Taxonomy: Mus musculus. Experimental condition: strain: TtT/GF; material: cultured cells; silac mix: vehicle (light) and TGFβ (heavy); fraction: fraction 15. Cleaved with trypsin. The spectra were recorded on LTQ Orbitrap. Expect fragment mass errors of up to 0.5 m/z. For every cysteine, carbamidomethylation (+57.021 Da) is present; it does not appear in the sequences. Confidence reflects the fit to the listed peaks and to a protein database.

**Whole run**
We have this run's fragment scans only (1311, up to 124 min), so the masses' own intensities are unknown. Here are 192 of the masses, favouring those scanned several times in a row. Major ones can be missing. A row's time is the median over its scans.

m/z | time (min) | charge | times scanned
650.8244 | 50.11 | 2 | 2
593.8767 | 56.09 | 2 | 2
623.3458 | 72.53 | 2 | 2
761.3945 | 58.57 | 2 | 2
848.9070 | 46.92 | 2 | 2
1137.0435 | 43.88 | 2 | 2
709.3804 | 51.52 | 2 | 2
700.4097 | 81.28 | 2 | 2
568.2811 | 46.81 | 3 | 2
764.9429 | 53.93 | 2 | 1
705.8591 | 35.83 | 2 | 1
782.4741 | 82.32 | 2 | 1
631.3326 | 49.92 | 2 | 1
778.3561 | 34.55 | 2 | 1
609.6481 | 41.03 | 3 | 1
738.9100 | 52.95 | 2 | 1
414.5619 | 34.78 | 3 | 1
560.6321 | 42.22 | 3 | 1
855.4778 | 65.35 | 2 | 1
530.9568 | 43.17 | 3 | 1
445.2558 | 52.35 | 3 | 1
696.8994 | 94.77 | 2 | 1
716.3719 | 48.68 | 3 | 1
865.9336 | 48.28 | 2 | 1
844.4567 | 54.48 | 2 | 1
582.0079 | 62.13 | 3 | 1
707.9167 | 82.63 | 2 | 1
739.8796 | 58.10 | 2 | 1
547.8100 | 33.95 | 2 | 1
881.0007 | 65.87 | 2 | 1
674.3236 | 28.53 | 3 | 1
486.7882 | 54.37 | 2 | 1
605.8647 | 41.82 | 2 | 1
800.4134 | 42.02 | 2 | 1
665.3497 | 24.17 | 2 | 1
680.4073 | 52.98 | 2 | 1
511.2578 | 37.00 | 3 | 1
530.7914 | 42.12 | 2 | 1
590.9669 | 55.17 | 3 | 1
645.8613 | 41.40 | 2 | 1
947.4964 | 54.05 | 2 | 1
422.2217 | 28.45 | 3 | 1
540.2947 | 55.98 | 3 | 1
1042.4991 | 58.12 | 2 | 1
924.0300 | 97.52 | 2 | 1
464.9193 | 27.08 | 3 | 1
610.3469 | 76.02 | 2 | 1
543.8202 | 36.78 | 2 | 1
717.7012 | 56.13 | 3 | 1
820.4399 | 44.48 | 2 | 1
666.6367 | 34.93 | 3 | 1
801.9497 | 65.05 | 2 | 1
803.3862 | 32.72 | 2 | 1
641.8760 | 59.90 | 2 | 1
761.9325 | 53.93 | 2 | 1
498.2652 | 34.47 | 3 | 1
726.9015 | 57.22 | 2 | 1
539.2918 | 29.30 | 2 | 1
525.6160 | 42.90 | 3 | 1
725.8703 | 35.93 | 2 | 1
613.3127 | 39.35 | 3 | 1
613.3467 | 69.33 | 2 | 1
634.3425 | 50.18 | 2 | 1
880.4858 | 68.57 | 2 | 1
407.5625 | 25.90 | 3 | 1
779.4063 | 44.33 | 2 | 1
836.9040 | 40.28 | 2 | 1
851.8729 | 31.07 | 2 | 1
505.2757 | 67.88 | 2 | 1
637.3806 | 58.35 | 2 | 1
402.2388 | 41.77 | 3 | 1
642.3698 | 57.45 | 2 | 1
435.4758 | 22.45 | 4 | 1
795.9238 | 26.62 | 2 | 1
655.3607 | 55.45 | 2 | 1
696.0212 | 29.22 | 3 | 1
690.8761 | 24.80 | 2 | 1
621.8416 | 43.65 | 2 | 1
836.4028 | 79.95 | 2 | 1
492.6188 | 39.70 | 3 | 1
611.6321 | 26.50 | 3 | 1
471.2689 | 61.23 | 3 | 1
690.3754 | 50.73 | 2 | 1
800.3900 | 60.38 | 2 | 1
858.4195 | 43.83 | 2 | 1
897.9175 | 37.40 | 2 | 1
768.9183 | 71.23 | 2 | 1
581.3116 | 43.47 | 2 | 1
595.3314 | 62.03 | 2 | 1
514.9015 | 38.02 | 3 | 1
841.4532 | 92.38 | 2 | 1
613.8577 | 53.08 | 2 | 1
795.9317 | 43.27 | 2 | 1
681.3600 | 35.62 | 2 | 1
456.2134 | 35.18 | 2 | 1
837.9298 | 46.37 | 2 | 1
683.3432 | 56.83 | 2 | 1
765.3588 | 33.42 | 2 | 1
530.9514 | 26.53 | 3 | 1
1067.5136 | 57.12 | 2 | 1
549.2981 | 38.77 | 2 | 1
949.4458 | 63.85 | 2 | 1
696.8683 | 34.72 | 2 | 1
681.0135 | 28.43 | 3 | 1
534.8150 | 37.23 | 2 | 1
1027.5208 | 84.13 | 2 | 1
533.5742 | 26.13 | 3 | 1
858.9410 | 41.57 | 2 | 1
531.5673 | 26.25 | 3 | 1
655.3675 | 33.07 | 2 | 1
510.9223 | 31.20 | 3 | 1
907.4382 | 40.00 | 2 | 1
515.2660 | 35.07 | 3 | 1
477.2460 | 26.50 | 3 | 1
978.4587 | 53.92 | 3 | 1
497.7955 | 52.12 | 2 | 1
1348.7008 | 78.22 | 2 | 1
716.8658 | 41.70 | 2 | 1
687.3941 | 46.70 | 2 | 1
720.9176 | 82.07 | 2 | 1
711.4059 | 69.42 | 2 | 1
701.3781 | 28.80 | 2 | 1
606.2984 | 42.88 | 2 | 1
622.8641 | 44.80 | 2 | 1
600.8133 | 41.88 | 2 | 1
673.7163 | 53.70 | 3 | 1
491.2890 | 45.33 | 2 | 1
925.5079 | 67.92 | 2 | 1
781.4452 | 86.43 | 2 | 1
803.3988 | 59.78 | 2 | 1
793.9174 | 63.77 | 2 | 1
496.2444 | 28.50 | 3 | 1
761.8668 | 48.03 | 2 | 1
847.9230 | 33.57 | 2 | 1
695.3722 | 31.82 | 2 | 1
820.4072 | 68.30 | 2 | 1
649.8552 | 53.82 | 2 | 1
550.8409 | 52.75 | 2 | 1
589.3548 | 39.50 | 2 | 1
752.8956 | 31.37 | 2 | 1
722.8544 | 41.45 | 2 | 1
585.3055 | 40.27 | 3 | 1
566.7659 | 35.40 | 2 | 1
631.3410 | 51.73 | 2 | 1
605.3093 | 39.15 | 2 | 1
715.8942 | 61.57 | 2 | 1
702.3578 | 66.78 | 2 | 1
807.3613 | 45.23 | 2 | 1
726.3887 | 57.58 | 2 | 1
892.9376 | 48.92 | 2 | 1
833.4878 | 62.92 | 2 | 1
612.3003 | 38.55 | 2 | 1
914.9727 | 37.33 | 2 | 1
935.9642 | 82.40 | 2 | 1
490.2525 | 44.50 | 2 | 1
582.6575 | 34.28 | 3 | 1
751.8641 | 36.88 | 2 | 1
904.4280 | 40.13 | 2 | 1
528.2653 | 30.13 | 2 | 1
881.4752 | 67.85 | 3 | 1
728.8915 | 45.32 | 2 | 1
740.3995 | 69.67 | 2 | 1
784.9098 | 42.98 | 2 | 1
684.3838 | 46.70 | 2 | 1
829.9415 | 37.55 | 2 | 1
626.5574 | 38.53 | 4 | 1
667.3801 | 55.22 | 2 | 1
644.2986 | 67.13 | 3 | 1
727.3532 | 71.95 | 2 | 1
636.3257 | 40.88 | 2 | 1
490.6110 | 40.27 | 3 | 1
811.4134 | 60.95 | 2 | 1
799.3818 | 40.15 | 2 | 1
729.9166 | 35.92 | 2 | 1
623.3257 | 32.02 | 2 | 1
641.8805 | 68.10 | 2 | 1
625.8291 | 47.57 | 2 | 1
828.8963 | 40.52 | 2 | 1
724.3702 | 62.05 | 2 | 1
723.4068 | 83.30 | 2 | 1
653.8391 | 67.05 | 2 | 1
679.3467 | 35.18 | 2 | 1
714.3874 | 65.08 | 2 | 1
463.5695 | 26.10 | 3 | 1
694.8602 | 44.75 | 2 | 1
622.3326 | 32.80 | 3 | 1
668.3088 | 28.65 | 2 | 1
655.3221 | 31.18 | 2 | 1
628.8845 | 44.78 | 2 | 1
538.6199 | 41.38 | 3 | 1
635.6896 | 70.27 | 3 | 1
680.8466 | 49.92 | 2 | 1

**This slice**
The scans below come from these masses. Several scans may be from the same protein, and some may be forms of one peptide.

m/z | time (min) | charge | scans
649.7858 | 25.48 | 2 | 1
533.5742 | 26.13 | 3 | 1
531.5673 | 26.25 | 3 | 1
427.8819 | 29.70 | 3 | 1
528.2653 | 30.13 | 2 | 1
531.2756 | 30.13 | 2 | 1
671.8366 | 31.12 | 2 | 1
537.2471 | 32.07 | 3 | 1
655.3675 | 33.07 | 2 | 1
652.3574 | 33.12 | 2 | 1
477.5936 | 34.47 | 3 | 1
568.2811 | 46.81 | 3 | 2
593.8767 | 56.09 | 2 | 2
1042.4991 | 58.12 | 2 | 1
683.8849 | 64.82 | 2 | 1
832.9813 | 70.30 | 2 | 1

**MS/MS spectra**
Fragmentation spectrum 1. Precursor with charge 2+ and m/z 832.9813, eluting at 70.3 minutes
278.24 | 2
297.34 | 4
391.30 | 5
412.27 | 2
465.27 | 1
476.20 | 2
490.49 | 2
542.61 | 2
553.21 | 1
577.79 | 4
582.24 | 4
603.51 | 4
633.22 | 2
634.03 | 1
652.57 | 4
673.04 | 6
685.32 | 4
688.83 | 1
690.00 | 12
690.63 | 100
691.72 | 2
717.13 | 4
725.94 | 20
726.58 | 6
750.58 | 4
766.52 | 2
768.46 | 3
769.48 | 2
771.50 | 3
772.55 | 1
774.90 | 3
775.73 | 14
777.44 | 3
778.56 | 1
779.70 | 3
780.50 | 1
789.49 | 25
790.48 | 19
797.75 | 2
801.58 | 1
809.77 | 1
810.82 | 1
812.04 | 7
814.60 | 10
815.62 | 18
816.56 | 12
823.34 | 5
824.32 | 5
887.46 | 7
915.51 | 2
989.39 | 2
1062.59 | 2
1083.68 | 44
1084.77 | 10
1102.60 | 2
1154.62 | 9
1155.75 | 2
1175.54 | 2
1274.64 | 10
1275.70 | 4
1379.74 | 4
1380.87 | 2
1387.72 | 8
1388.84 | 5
Fragment matches:
ion	m/z
y2	278.24
y3	391.30
y5	603.51
y6	750.58
y9	1083.68
y10	1154.62
y10++	577.79
y12	1379.74
y12++	690.63
y13++	725.94
y14++	775.73
b6	582.24
b11	1175.54
b12	1274.64
b13	1387.72
y9 13C	1084.77
y10 13C	1155.75
b12 13C	1275.70
y12 13C	1380.87
b13 13C	1388.84
Leading candidate: DVAPQAPVHFLVIPR[+6.0201] (firm, 99%)
Protein: Adenosine 5'-monophosphoramidase HINT2 (Hint2, Q9D0S9)

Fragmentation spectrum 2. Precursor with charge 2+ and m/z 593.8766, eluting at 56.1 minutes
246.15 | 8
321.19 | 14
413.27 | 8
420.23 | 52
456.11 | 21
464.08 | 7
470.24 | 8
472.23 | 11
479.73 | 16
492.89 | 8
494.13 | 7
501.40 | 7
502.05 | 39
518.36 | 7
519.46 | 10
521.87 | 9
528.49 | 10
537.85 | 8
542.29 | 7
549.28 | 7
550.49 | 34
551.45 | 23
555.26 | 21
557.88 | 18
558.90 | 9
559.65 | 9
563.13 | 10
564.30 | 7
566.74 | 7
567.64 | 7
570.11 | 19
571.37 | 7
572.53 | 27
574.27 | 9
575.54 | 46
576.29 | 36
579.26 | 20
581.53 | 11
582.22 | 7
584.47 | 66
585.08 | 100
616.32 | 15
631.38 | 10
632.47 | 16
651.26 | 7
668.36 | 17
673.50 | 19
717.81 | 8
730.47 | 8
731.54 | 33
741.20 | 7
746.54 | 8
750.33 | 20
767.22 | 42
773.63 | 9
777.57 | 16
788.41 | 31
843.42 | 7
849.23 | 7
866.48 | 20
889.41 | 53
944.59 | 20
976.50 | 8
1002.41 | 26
Fragment matches:
ion	m/z
y3	321.19
y4	420.23
y5	519.46
y6	632.47
y7	731.54
y9	944.59
b4	456.11
b5	555.26
b6	668.36
b8	866.48
y5-H2O	501.40
b6-NH3	651.26
b7-NH3	750.33
p-H2O++	585.08
Leading candidate: IENVVLVVPAK[+6.0201] (firm, 99%)
Protein: Xaa-Pro aminopeptidase 1 (Xpnpep1, Q6P1B1)

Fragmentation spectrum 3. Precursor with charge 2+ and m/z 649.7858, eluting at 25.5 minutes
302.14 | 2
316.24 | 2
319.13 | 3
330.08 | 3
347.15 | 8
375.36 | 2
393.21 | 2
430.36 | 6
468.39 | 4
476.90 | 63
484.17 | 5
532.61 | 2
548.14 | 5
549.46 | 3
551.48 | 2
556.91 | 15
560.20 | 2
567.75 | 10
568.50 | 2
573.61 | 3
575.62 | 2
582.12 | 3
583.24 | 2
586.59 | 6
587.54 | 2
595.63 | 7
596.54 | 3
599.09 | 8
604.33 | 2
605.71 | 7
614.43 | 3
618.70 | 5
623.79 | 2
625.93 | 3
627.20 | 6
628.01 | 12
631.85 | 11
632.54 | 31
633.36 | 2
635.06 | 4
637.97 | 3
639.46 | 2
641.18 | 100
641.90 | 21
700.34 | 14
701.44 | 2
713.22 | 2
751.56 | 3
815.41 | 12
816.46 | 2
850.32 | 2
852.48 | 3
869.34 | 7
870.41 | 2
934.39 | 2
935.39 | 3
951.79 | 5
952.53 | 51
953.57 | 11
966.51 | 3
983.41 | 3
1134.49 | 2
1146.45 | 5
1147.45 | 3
Fragment matches:
ion	m/z
y2	316.24
y3	430.36
y6	700.34
y7	815.41
y8	952.53
y8++	476.90
y9++	556.91
b2	347.15
b3	484.17
b5	713.22
b7	869.34
b8	983.41
b9	1146.45
y8-NH3	935.39
a2	319.13
p-H2O++	641.18
y6 13C	701.44
y7 13C	816.46
b7 13C	870.41
y8 13C	953.57
b9 13C	1147.45
Leading candidate: WCHDNGVNYK[+6.0201] (firm, 99%)
Protein: Fibronectin (Fn1, P11276)

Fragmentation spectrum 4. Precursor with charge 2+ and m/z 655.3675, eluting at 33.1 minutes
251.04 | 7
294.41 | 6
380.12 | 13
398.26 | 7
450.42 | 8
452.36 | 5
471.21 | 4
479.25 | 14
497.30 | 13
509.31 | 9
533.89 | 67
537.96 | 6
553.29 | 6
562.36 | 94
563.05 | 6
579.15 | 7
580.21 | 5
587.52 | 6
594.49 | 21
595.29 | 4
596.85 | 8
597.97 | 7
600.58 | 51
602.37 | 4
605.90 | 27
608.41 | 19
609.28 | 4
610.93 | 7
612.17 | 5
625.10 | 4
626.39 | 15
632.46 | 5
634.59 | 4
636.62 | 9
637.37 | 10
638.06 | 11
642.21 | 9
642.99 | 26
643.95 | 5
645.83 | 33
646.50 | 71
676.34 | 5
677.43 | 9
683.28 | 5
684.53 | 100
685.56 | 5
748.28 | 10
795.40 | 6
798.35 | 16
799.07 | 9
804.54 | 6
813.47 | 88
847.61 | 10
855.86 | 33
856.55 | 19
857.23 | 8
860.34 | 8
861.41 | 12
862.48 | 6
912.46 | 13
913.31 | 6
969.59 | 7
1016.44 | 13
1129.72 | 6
Fragment matches:
ion	m/z
y2	294.41
y4	450.42
y5	587.52
y6	684.53
y7	813.47
y8	912.46
y9	969.59
y10++	533.89
y11++	562.36
y12++	605.90
b5	398.26
b6	497.30
b7	626.39
b9	860.34
b11	1016.44
b12	1129.72
y7-H2O	795.40
y12-H2O++	596.85
b5-H2O	380.12
b6-H2O	479.25
b7-H2O	608.41
p-H2O++	646.50
b7-H2O 13C	609.28
y6 13C	685.56
y8 13C	913.31
Leading candidate: VSGPGVEPHGVLR[+6.0201] (firm, 99%)
Protein: Filamin-C (Flnc, Q8VHX6)

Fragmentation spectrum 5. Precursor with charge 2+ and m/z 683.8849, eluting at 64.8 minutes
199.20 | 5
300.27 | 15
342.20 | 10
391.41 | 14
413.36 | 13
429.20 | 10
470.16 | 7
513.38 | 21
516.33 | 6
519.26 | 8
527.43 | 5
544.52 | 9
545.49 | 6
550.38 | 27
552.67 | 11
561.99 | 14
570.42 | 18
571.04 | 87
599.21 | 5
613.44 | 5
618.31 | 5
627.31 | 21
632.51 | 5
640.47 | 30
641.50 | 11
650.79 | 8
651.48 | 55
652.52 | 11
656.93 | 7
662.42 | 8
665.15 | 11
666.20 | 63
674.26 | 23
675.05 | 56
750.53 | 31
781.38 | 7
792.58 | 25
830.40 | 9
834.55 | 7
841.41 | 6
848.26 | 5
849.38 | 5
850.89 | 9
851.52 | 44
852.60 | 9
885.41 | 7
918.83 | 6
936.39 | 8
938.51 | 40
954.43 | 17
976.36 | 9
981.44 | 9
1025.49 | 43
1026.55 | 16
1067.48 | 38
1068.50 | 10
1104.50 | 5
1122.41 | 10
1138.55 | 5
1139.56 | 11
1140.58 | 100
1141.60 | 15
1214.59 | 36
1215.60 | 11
Fragment matches:
ion	m/z
y2	300.27
y3	413.36
y4	550.38
y5	651.48
y6	750.53
y7	851.52
y8	938.51
y9	1025.49
y9++	513.38
y10	1140.58
y10++	571.04
y11++	627.31
b3	342.20
b4	429.20
b5	516.33
b9	954.43
b10	1067.48
b11	1214.59
y7-NH3	834.55
y10-H2O++	561.99
y11-H2O++	618.31
b6-H2O	599.21
b9-H2O	936.39
a2	199.20
p-H2O++	675.05
y5 13C	652.52
y7 13C	852.60
y9 13C	1026.55
b10 13C	1068.50
y10 13C	1141.60
b11 13C	1215.60
Leading candidate: LLDSSTVTHLFK[+6.0201] (firm, 99%)
Protein: Proteasome subunit alpha type-6 (Psma6, Q9QUM9)

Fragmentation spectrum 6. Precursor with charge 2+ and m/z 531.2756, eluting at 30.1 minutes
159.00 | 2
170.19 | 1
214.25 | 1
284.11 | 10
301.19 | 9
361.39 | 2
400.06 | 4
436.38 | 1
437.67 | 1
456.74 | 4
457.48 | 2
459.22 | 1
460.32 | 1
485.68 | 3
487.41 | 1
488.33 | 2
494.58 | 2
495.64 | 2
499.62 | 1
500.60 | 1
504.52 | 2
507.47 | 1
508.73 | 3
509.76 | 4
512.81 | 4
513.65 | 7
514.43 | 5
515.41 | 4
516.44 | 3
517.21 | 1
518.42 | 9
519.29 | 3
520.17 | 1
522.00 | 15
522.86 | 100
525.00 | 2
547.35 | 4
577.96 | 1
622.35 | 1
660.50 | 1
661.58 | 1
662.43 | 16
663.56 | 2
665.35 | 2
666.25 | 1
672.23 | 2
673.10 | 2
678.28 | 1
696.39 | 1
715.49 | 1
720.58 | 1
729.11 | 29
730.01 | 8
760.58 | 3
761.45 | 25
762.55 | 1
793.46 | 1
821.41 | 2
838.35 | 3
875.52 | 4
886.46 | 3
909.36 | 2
Fragment matches:
ion	m/z
y5	547.35
y6	662.43
y7	761.45
y8	875.52
b2	301.19
b7	838.35
b8	909.36
b2-NH3	284.11
b7-NH3	821.41
p-H2O++	522.00
y6 13C	663.56
y7 13C	762.55
Leading candidate: WNVDSVHAK[+6.0201] (firm, 99%)
Protein: Alpha-parvin (Parva, Q9EPC1)

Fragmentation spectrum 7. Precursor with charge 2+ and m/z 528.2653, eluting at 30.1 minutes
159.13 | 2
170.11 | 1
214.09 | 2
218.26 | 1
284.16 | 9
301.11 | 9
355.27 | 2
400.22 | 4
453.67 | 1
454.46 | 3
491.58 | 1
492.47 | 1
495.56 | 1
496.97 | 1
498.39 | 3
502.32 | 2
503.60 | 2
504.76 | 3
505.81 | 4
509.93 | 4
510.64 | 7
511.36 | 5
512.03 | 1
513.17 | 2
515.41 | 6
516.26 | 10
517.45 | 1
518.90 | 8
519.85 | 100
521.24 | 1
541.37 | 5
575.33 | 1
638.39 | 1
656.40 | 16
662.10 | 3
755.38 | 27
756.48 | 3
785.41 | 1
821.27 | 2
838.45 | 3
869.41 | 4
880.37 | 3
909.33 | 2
Relative to scan 6, this peptide measures about 6.02 Da lighter. Shared peaks include scan 6's b2 and b7. Shifted by that mass: scan 6's y5 to 541.37, y6 to 656.40, y7 to 755.38, y8 to 869.41.
Fragment matches:
ion	m/z
y4	454.46
y5	541.37
y6	656.40
y7	755.38
y8	869.41
b2	301.11
b3	400.22
b4	515.41
b7	838.45
b2-NH3	284.16
b4-NH3	498.39
p-H2O++	518.90
y7 13C	756.48
Leading candidate: WNVDSVHAK (firm, 99%)
Protein: Alpha-parvin (Parva, Q9EPC1)

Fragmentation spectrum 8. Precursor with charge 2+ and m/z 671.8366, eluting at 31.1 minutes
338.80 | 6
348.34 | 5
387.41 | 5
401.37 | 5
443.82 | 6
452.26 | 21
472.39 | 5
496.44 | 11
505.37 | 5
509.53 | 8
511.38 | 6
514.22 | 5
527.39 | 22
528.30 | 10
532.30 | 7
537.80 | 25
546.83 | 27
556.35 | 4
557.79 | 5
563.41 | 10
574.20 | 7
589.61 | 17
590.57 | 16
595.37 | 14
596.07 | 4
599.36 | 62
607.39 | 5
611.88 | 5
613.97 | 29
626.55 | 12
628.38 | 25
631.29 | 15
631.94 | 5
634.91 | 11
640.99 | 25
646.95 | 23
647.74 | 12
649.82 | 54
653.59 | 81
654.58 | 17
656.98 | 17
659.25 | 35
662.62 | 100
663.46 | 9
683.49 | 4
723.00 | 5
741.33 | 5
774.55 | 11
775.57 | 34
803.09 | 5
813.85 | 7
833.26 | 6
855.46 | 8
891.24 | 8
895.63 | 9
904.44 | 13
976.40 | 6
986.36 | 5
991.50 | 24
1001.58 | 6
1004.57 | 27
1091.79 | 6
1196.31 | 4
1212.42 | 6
Fragment matches:
ion	m/z
y4	452.26
y5	589.61
y6++	338.80
y7	775.57
y8	904.44
y9	991.50
y9++	496.44
b8	891.24
b9	1004.57
b9-H2O	986.36
p-H2O++	662.62
Leading candidate: YSTSEVSHLSAR[+6.0201] (firm, 99%)
Protein: Discoidin, CUB and LCCL domain-containing protein 2 (Dcbld2, Q91ZV3)

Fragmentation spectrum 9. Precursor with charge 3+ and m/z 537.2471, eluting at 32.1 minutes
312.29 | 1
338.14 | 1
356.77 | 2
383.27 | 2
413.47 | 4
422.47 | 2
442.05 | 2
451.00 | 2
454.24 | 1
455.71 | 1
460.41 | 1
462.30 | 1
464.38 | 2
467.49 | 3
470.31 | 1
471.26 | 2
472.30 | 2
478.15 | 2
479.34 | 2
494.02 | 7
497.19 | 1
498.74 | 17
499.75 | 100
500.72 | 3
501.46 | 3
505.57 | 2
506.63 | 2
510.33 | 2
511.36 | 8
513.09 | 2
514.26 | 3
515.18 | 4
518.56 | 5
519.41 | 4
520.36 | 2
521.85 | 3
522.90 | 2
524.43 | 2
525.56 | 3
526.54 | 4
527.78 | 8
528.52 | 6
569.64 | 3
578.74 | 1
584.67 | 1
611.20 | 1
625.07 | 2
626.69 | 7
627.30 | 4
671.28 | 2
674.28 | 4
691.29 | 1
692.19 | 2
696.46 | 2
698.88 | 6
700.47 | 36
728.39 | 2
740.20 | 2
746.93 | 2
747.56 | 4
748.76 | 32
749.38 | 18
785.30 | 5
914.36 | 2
Fragment matches:
ion	m/z
y3	383.27
y5	511.36
y8	785.30
y9	914.36
y13++	700.47
y14++	748.76
y14+++	499.75
b6	696.46
Leading candidate: IPFNSHEGGCGAAMR[+6.0201] (firm, 99%)
Protein: ADP-ribosylhydrolase ARH1 (Adprh, P54923)

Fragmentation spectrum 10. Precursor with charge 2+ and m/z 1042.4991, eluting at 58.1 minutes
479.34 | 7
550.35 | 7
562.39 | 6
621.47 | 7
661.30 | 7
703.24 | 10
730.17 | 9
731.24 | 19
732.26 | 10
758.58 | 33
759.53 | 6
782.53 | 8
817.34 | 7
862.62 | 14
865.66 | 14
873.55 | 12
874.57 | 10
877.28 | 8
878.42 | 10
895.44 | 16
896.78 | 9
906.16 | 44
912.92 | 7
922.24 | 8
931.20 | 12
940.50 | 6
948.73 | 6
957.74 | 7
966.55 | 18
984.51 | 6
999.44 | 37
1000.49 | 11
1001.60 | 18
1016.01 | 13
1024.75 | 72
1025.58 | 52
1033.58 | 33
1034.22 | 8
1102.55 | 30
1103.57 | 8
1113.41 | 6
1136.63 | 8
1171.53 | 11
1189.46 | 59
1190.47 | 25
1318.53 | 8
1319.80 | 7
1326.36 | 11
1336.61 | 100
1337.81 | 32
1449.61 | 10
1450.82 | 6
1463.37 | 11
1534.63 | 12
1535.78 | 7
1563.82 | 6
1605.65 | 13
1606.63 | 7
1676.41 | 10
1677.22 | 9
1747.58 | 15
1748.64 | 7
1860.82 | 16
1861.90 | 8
Fragment matches:
ion	m/z
y5	479.34
y6	550.35
y7	621.47
y8	758.58
y9	873.55
y10	1001.60
y11	1102.55
y12	1189.46
y13	1336.61
y14	1449.61
y15	1563.82
y15++	782.53
y16++	862.62
y17++	906.16
b7	895.44
b11	1326.36
b12	1463.37
b13	1534.63
b14	1605.65
b16	1747.58
b17	1860.82
b17++	931.20
b18++	966.55
y10-NH3	984.51
y12-H2O	1171.53
y13-H2O	1318.53
y13-NH3	1319.80
y18-H2O++	940.50
b6-H2O	730.17
b6-NH3	731.24
b7-H2O	877.28
b7-NH3	878.42
p-H2O++	1033.58
b6-NH3 13C	732.26
y8 13C	759.53
y11 13C	1103.57
y12 13C	1190.47
b13 13C	1535.78
b14 13C	1606.63
b16 13C	1748.64
b17 13C	1861.90
Leading candidate: WSSCNIFSTQDHAAAAIAK[+6.0201] (firm, 99%)
Protein: Adenosylhomocysteinase (Ahcy, P50247)

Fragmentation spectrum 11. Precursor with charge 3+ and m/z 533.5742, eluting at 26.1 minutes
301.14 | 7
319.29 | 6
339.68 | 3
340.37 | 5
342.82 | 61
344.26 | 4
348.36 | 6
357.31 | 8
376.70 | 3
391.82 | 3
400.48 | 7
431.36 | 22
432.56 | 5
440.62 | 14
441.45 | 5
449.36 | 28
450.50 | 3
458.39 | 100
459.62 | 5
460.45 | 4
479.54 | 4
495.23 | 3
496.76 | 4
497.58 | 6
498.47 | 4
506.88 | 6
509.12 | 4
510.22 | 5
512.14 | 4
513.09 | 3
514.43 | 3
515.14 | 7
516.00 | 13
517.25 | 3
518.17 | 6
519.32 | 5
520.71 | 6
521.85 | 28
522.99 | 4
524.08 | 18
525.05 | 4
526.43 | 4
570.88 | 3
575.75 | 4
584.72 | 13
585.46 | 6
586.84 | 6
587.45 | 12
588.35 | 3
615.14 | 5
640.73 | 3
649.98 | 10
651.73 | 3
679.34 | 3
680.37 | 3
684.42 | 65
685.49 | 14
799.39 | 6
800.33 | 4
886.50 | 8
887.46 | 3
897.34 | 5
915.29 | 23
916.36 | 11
Fragment matches:
ion	m/z
y2	344.26
y3	431.36
y5	587.45
y6	684.42
y6++	342.82
y7	799.39
y8	886.50
y12++	649.98
b2	301.14
b4	495.23
b8	915.29
b8++	458.39
b11++	584.72
b8-H2O++	449.36
y3 13C	432.56
y5 13C	588.35
y6 13C	685.49
y8 13C	887.46
b8 13C	916.36
Leading candidate: YHGHSMSDPGVSYR[+6.0201] (firm, 99%)
Protein: Pyruvate dehydrogenase E1 component subunit alpha, somatic form, mitochondrial (Pdha1, P35486)

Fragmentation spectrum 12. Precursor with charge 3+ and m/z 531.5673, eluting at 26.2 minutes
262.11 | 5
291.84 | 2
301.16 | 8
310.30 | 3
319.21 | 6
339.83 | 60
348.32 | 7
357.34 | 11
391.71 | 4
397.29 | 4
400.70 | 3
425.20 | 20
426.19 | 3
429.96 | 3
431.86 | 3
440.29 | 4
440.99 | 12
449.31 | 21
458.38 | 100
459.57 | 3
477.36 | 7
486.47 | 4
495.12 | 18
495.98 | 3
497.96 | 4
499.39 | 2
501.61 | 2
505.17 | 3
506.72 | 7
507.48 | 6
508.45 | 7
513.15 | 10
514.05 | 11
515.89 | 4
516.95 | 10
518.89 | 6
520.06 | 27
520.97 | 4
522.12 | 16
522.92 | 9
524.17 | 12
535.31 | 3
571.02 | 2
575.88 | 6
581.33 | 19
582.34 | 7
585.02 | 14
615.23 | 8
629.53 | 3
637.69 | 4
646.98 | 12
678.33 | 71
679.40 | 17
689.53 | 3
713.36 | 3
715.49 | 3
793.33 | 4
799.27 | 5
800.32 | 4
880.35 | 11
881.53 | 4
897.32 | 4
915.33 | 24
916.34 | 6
Compared with scan 11, the neutral mass is about 6.02 Da lighter. Recurring here: scan 11's b2, b4, b8, b8++ and b11++. Moved by the same mass, divided by the ion's charge: scan 11's y3 to 425.20, y5 to 581.33, y6 to 678.33, y6++ to 339.83, y7 to 793.33.
Fragment matches:
ion	m/z
y3	425.20
y4	524.17
y5	581.33
y6	678.33
y6++	339.83
y7	793.33
y7++	397.29
y8	880.35
y8++	440.99
y12++	646.98
y13++	715.49
b2	301.16
b4	495.12
b6	713.36
b7++	400.70
b8	915.33
b8++	458.38
b10++	535.31
b11++	585.02
b8-H2O	897.32
b8-H2O++	449.31
b6++ or b10+++	357.34
y3 13C	426.19
b4 13C	495.98
y6 13C	679.40
y8 13C	881.53
b8 13C	916.34
Leading candidate: YHGHSMSDPGVSYR (firm, 99%)
Protein: Pyruvate dehydrogenase E1 component subunit alpha, somatic form, mitochondrial (Pdha1, P35486)

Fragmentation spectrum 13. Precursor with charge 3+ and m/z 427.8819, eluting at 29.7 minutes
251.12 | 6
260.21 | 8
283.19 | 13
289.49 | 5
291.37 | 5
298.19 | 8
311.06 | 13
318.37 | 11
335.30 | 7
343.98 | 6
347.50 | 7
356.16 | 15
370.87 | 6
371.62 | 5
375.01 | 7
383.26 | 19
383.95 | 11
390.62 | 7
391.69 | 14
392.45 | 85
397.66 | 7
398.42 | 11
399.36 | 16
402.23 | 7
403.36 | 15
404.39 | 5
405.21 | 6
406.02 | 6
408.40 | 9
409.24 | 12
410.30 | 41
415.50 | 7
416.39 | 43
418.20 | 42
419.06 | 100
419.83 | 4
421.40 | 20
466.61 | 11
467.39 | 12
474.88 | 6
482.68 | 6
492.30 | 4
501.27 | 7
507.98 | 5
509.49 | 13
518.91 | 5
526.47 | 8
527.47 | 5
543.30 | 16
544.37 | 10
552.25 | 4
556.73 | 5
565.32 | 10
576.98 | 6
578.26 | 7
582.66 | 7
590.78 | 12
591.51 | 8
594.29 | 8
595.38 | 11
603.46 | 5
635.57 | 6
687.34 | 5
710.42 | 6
Fragment matches:
ion	m/z
y3	467.39
y4	595.38
y4++	298.19
y6++	391.69
y8++	509.49
y9++	590.78
b3	402.23
b6	687.34
b7++	408.40
b9++	565.32
b7-H2O++	399.36
Leading candidate: TYHVGEQWQK[+6.0201] (good, 95%)
Protein: Fibronectin (Fn1, P11276)

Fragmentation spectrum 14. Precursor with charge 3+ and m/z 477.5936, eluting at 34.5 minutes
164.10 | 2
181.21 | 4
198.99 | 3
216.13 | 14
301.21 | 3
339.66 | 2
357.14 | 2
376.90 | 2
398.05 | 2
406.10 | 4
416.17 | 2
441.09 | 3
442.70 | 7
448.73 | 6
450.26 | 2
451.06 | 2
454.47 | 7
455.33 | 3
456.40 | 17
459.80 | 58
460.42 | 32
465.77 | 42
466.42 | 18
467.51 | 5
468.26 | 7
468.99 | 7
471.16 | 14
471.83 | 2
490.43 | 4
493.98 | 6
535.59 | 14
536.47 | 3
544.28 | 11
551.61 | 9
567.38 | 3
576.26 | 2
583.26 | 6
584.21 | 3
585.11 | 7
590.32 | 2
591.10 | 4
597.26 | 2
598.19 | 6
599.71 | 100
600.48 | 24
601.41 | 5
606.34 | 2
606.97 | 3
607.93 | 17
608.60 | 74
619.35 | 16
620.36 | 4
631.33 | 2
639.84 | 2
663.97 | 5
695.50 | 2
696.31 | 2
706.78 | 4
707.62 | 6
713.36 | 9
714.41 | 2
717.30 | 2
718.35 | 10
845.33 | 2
Fragment matches:
ion	m/z
y4	490.43
y5	619.35
y6	718.35
y7++	416.17
y9++	544.28
y10++	608.60
b2	216.13
b6	713.36
b5-NH3	583.26
b5-NH3 13C	584.21
y5 13C	620.36
b6 13C	714.41
Leading candidate: SQQQQLVESLHK[+6.0201] (firm, 99%)
Protein: Nuclear pore complex protein Nup54 (Nup54, Q8BTS4)

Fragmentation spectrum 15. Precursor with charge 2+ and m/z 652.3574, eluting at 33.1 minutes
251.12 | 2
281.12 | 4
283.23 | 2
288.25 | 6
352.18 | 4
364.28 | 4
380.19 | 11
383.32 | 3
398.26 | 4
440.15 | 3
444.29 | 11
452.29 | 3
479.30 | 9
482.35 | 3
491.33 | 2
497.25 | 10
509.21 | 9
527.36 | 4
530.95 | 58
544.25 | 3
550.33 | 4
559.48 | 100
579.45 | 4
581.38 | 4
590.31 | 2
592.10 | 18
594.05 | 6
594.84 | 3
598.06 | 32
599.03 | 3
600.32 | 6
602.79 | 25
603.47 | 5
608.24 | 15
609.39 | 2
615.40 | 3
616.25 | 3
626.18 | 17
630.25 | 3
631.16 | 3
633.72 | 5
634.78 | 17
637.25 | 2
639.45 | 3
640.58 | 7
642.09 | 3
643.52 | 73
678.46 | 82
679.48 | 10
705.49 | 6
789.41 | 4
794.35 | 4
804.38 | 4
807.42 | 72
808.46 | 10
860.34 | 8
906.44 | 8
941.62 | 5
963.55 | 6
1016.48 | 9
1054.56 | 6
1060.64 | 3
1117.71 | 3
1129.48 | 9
Against scan 4, this peptide measures about 6.02 Da lighter. Shared peaks include that scan's b5, b6, b7, b9, b11 and b12. Moved by the same mass: scan 4's y2 to 288.25, y4 to 444.29, y5 to 581.38, y6 to 678.46, y7 to 807.42.
Fragment matches:
ion	m/z
y2	288.25
y4	444.29
y5	581.38
y6	678.46
y7	807.42
y8	906.44
y9	963.55
y9++	482.35
y10	1060.64
y10++	530.95
y11	1117.71
y11++	559.48
y12++	602.79
b5	398.26
b6	497.25
b7	626.18
b9	860.34
b11	1016.48
b11++	509.21
b12	1129.48
y7-H2O	789.41
b5-H2O	380.19
b6-H2O	479.30
b7-H2O	608.24
p-H2O++	643.52
b7-H2O 13C	609.39
y6 13C	679.48
y7 13C	808.46
Leading candidate: VSGPGVEPHGVLR (firm, 99%)
Protein: Filamin-C (Flnc, Q8VHX6)

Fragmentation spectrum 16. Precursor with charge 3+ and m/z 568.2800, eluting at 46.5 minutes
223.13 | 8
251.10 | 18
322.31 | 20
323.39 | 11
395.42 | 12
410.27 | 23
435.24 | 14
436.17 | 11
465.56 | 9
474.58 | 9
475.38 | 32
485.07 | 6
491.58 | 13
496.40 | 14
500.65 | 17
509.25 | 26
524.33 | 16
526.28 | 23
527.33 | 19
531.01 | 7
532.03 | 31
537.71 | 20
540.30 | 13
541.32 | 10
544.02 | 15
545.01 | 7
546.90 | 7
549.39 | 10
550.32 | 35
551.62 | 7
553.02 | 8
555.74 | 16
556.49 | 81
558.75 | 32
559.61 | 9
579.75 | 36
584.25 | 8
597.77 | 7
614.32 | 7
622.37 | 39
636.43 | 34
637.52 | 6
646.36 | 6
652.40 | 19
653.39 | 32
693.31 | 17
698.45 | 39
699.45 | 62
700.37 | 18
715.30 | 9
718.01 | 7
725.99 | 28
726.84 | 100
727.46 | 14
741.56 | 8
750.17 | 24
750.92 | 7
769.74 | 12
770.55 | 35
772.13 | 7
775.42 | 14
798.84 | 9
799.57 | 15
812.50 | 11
Fragment matches:
ion	m/z
y3	410.27
y4	509.25
y5	622.37
y8++	465.56
y11++	653.39
y12++	726.84
y12+++	485.07
y13++	770.55
b2	251.10
b10++	597.77
y12-H2O++	718.01
a2	223.13
Leading candidate: YSFCTDHAVLVQTR[+6.0201] (firm, 99%)
Protein: Fibronectin (Fn1, P11276)

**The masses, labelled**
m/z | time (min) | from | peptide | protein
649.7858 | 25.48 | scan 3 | WCHDNGVNYK[+6.0201] | Fn1
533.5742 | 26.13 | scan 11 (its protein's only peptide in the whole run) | YHGHSMSDPGVSYR[+6.0201] | Pdha1 (rests on one peptide)
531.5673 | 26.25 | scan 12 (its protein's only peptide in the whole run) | YHGHSMSDPGVSYR | Pdha1 (rests on one peptide)
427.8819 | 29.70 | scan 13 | TYHVGEQWQK[+6.0201] | Fn1
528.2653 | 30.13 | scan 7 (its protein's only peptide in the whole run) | WNVDSVHAK | Parva (rests on one peptide)
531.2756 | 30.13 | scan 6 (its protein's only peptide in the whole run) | WNVDSVHAK[+6.0201] | Parva (rests on one peptide)
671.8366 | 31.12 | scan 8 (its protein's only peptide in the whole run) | YSTSEVSHLSAR[+6.0201] | Dcbld2 (rests on one peptide)
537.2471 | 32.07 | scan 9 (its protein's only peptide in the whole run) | IPFNSHEGGCGAAMR[+6.0201] | Adprh (rests on one peptide)
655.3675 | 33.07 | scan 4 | VSGPGVEPHGVLR[+6.0201] | Flnc
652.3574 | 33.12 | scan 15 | VSGPGVEPHGVLR | Flnc
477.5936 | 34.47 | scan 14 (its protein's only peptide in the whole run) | SQQQQLVESLHK[+6.0201] | Nup54 (rests on one peptide)
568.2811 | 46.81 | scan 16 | YSFCTDHAVLVQTR[+6.0201] | Fn1
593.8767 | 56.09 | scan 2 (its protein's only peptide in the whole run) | IENVVLVVPAK[+6.0201] | Xpnpep1 (rests on one peptide)
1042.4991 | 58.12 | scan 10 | WSSCNIFSTQDHAAAAIAK[+6.0201] | Ahcy
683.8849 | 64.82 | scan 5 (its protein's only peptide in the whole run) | LLDSSTVTHLFK[+6.0201] | Psma6 (rests on one peptide)
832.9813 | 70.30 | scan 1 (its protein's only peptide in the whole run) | DVAPQAPVHFLVIPR[+6.0201] | Hint2 (rests on one peptide)

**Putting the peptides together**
- Scans 3, 13 and 16: 3 peptides of Fibronectin (Fn1, P11276). These scans cover residues 398-411, 2340-2349 and 2391-2400 of its 2477 residues.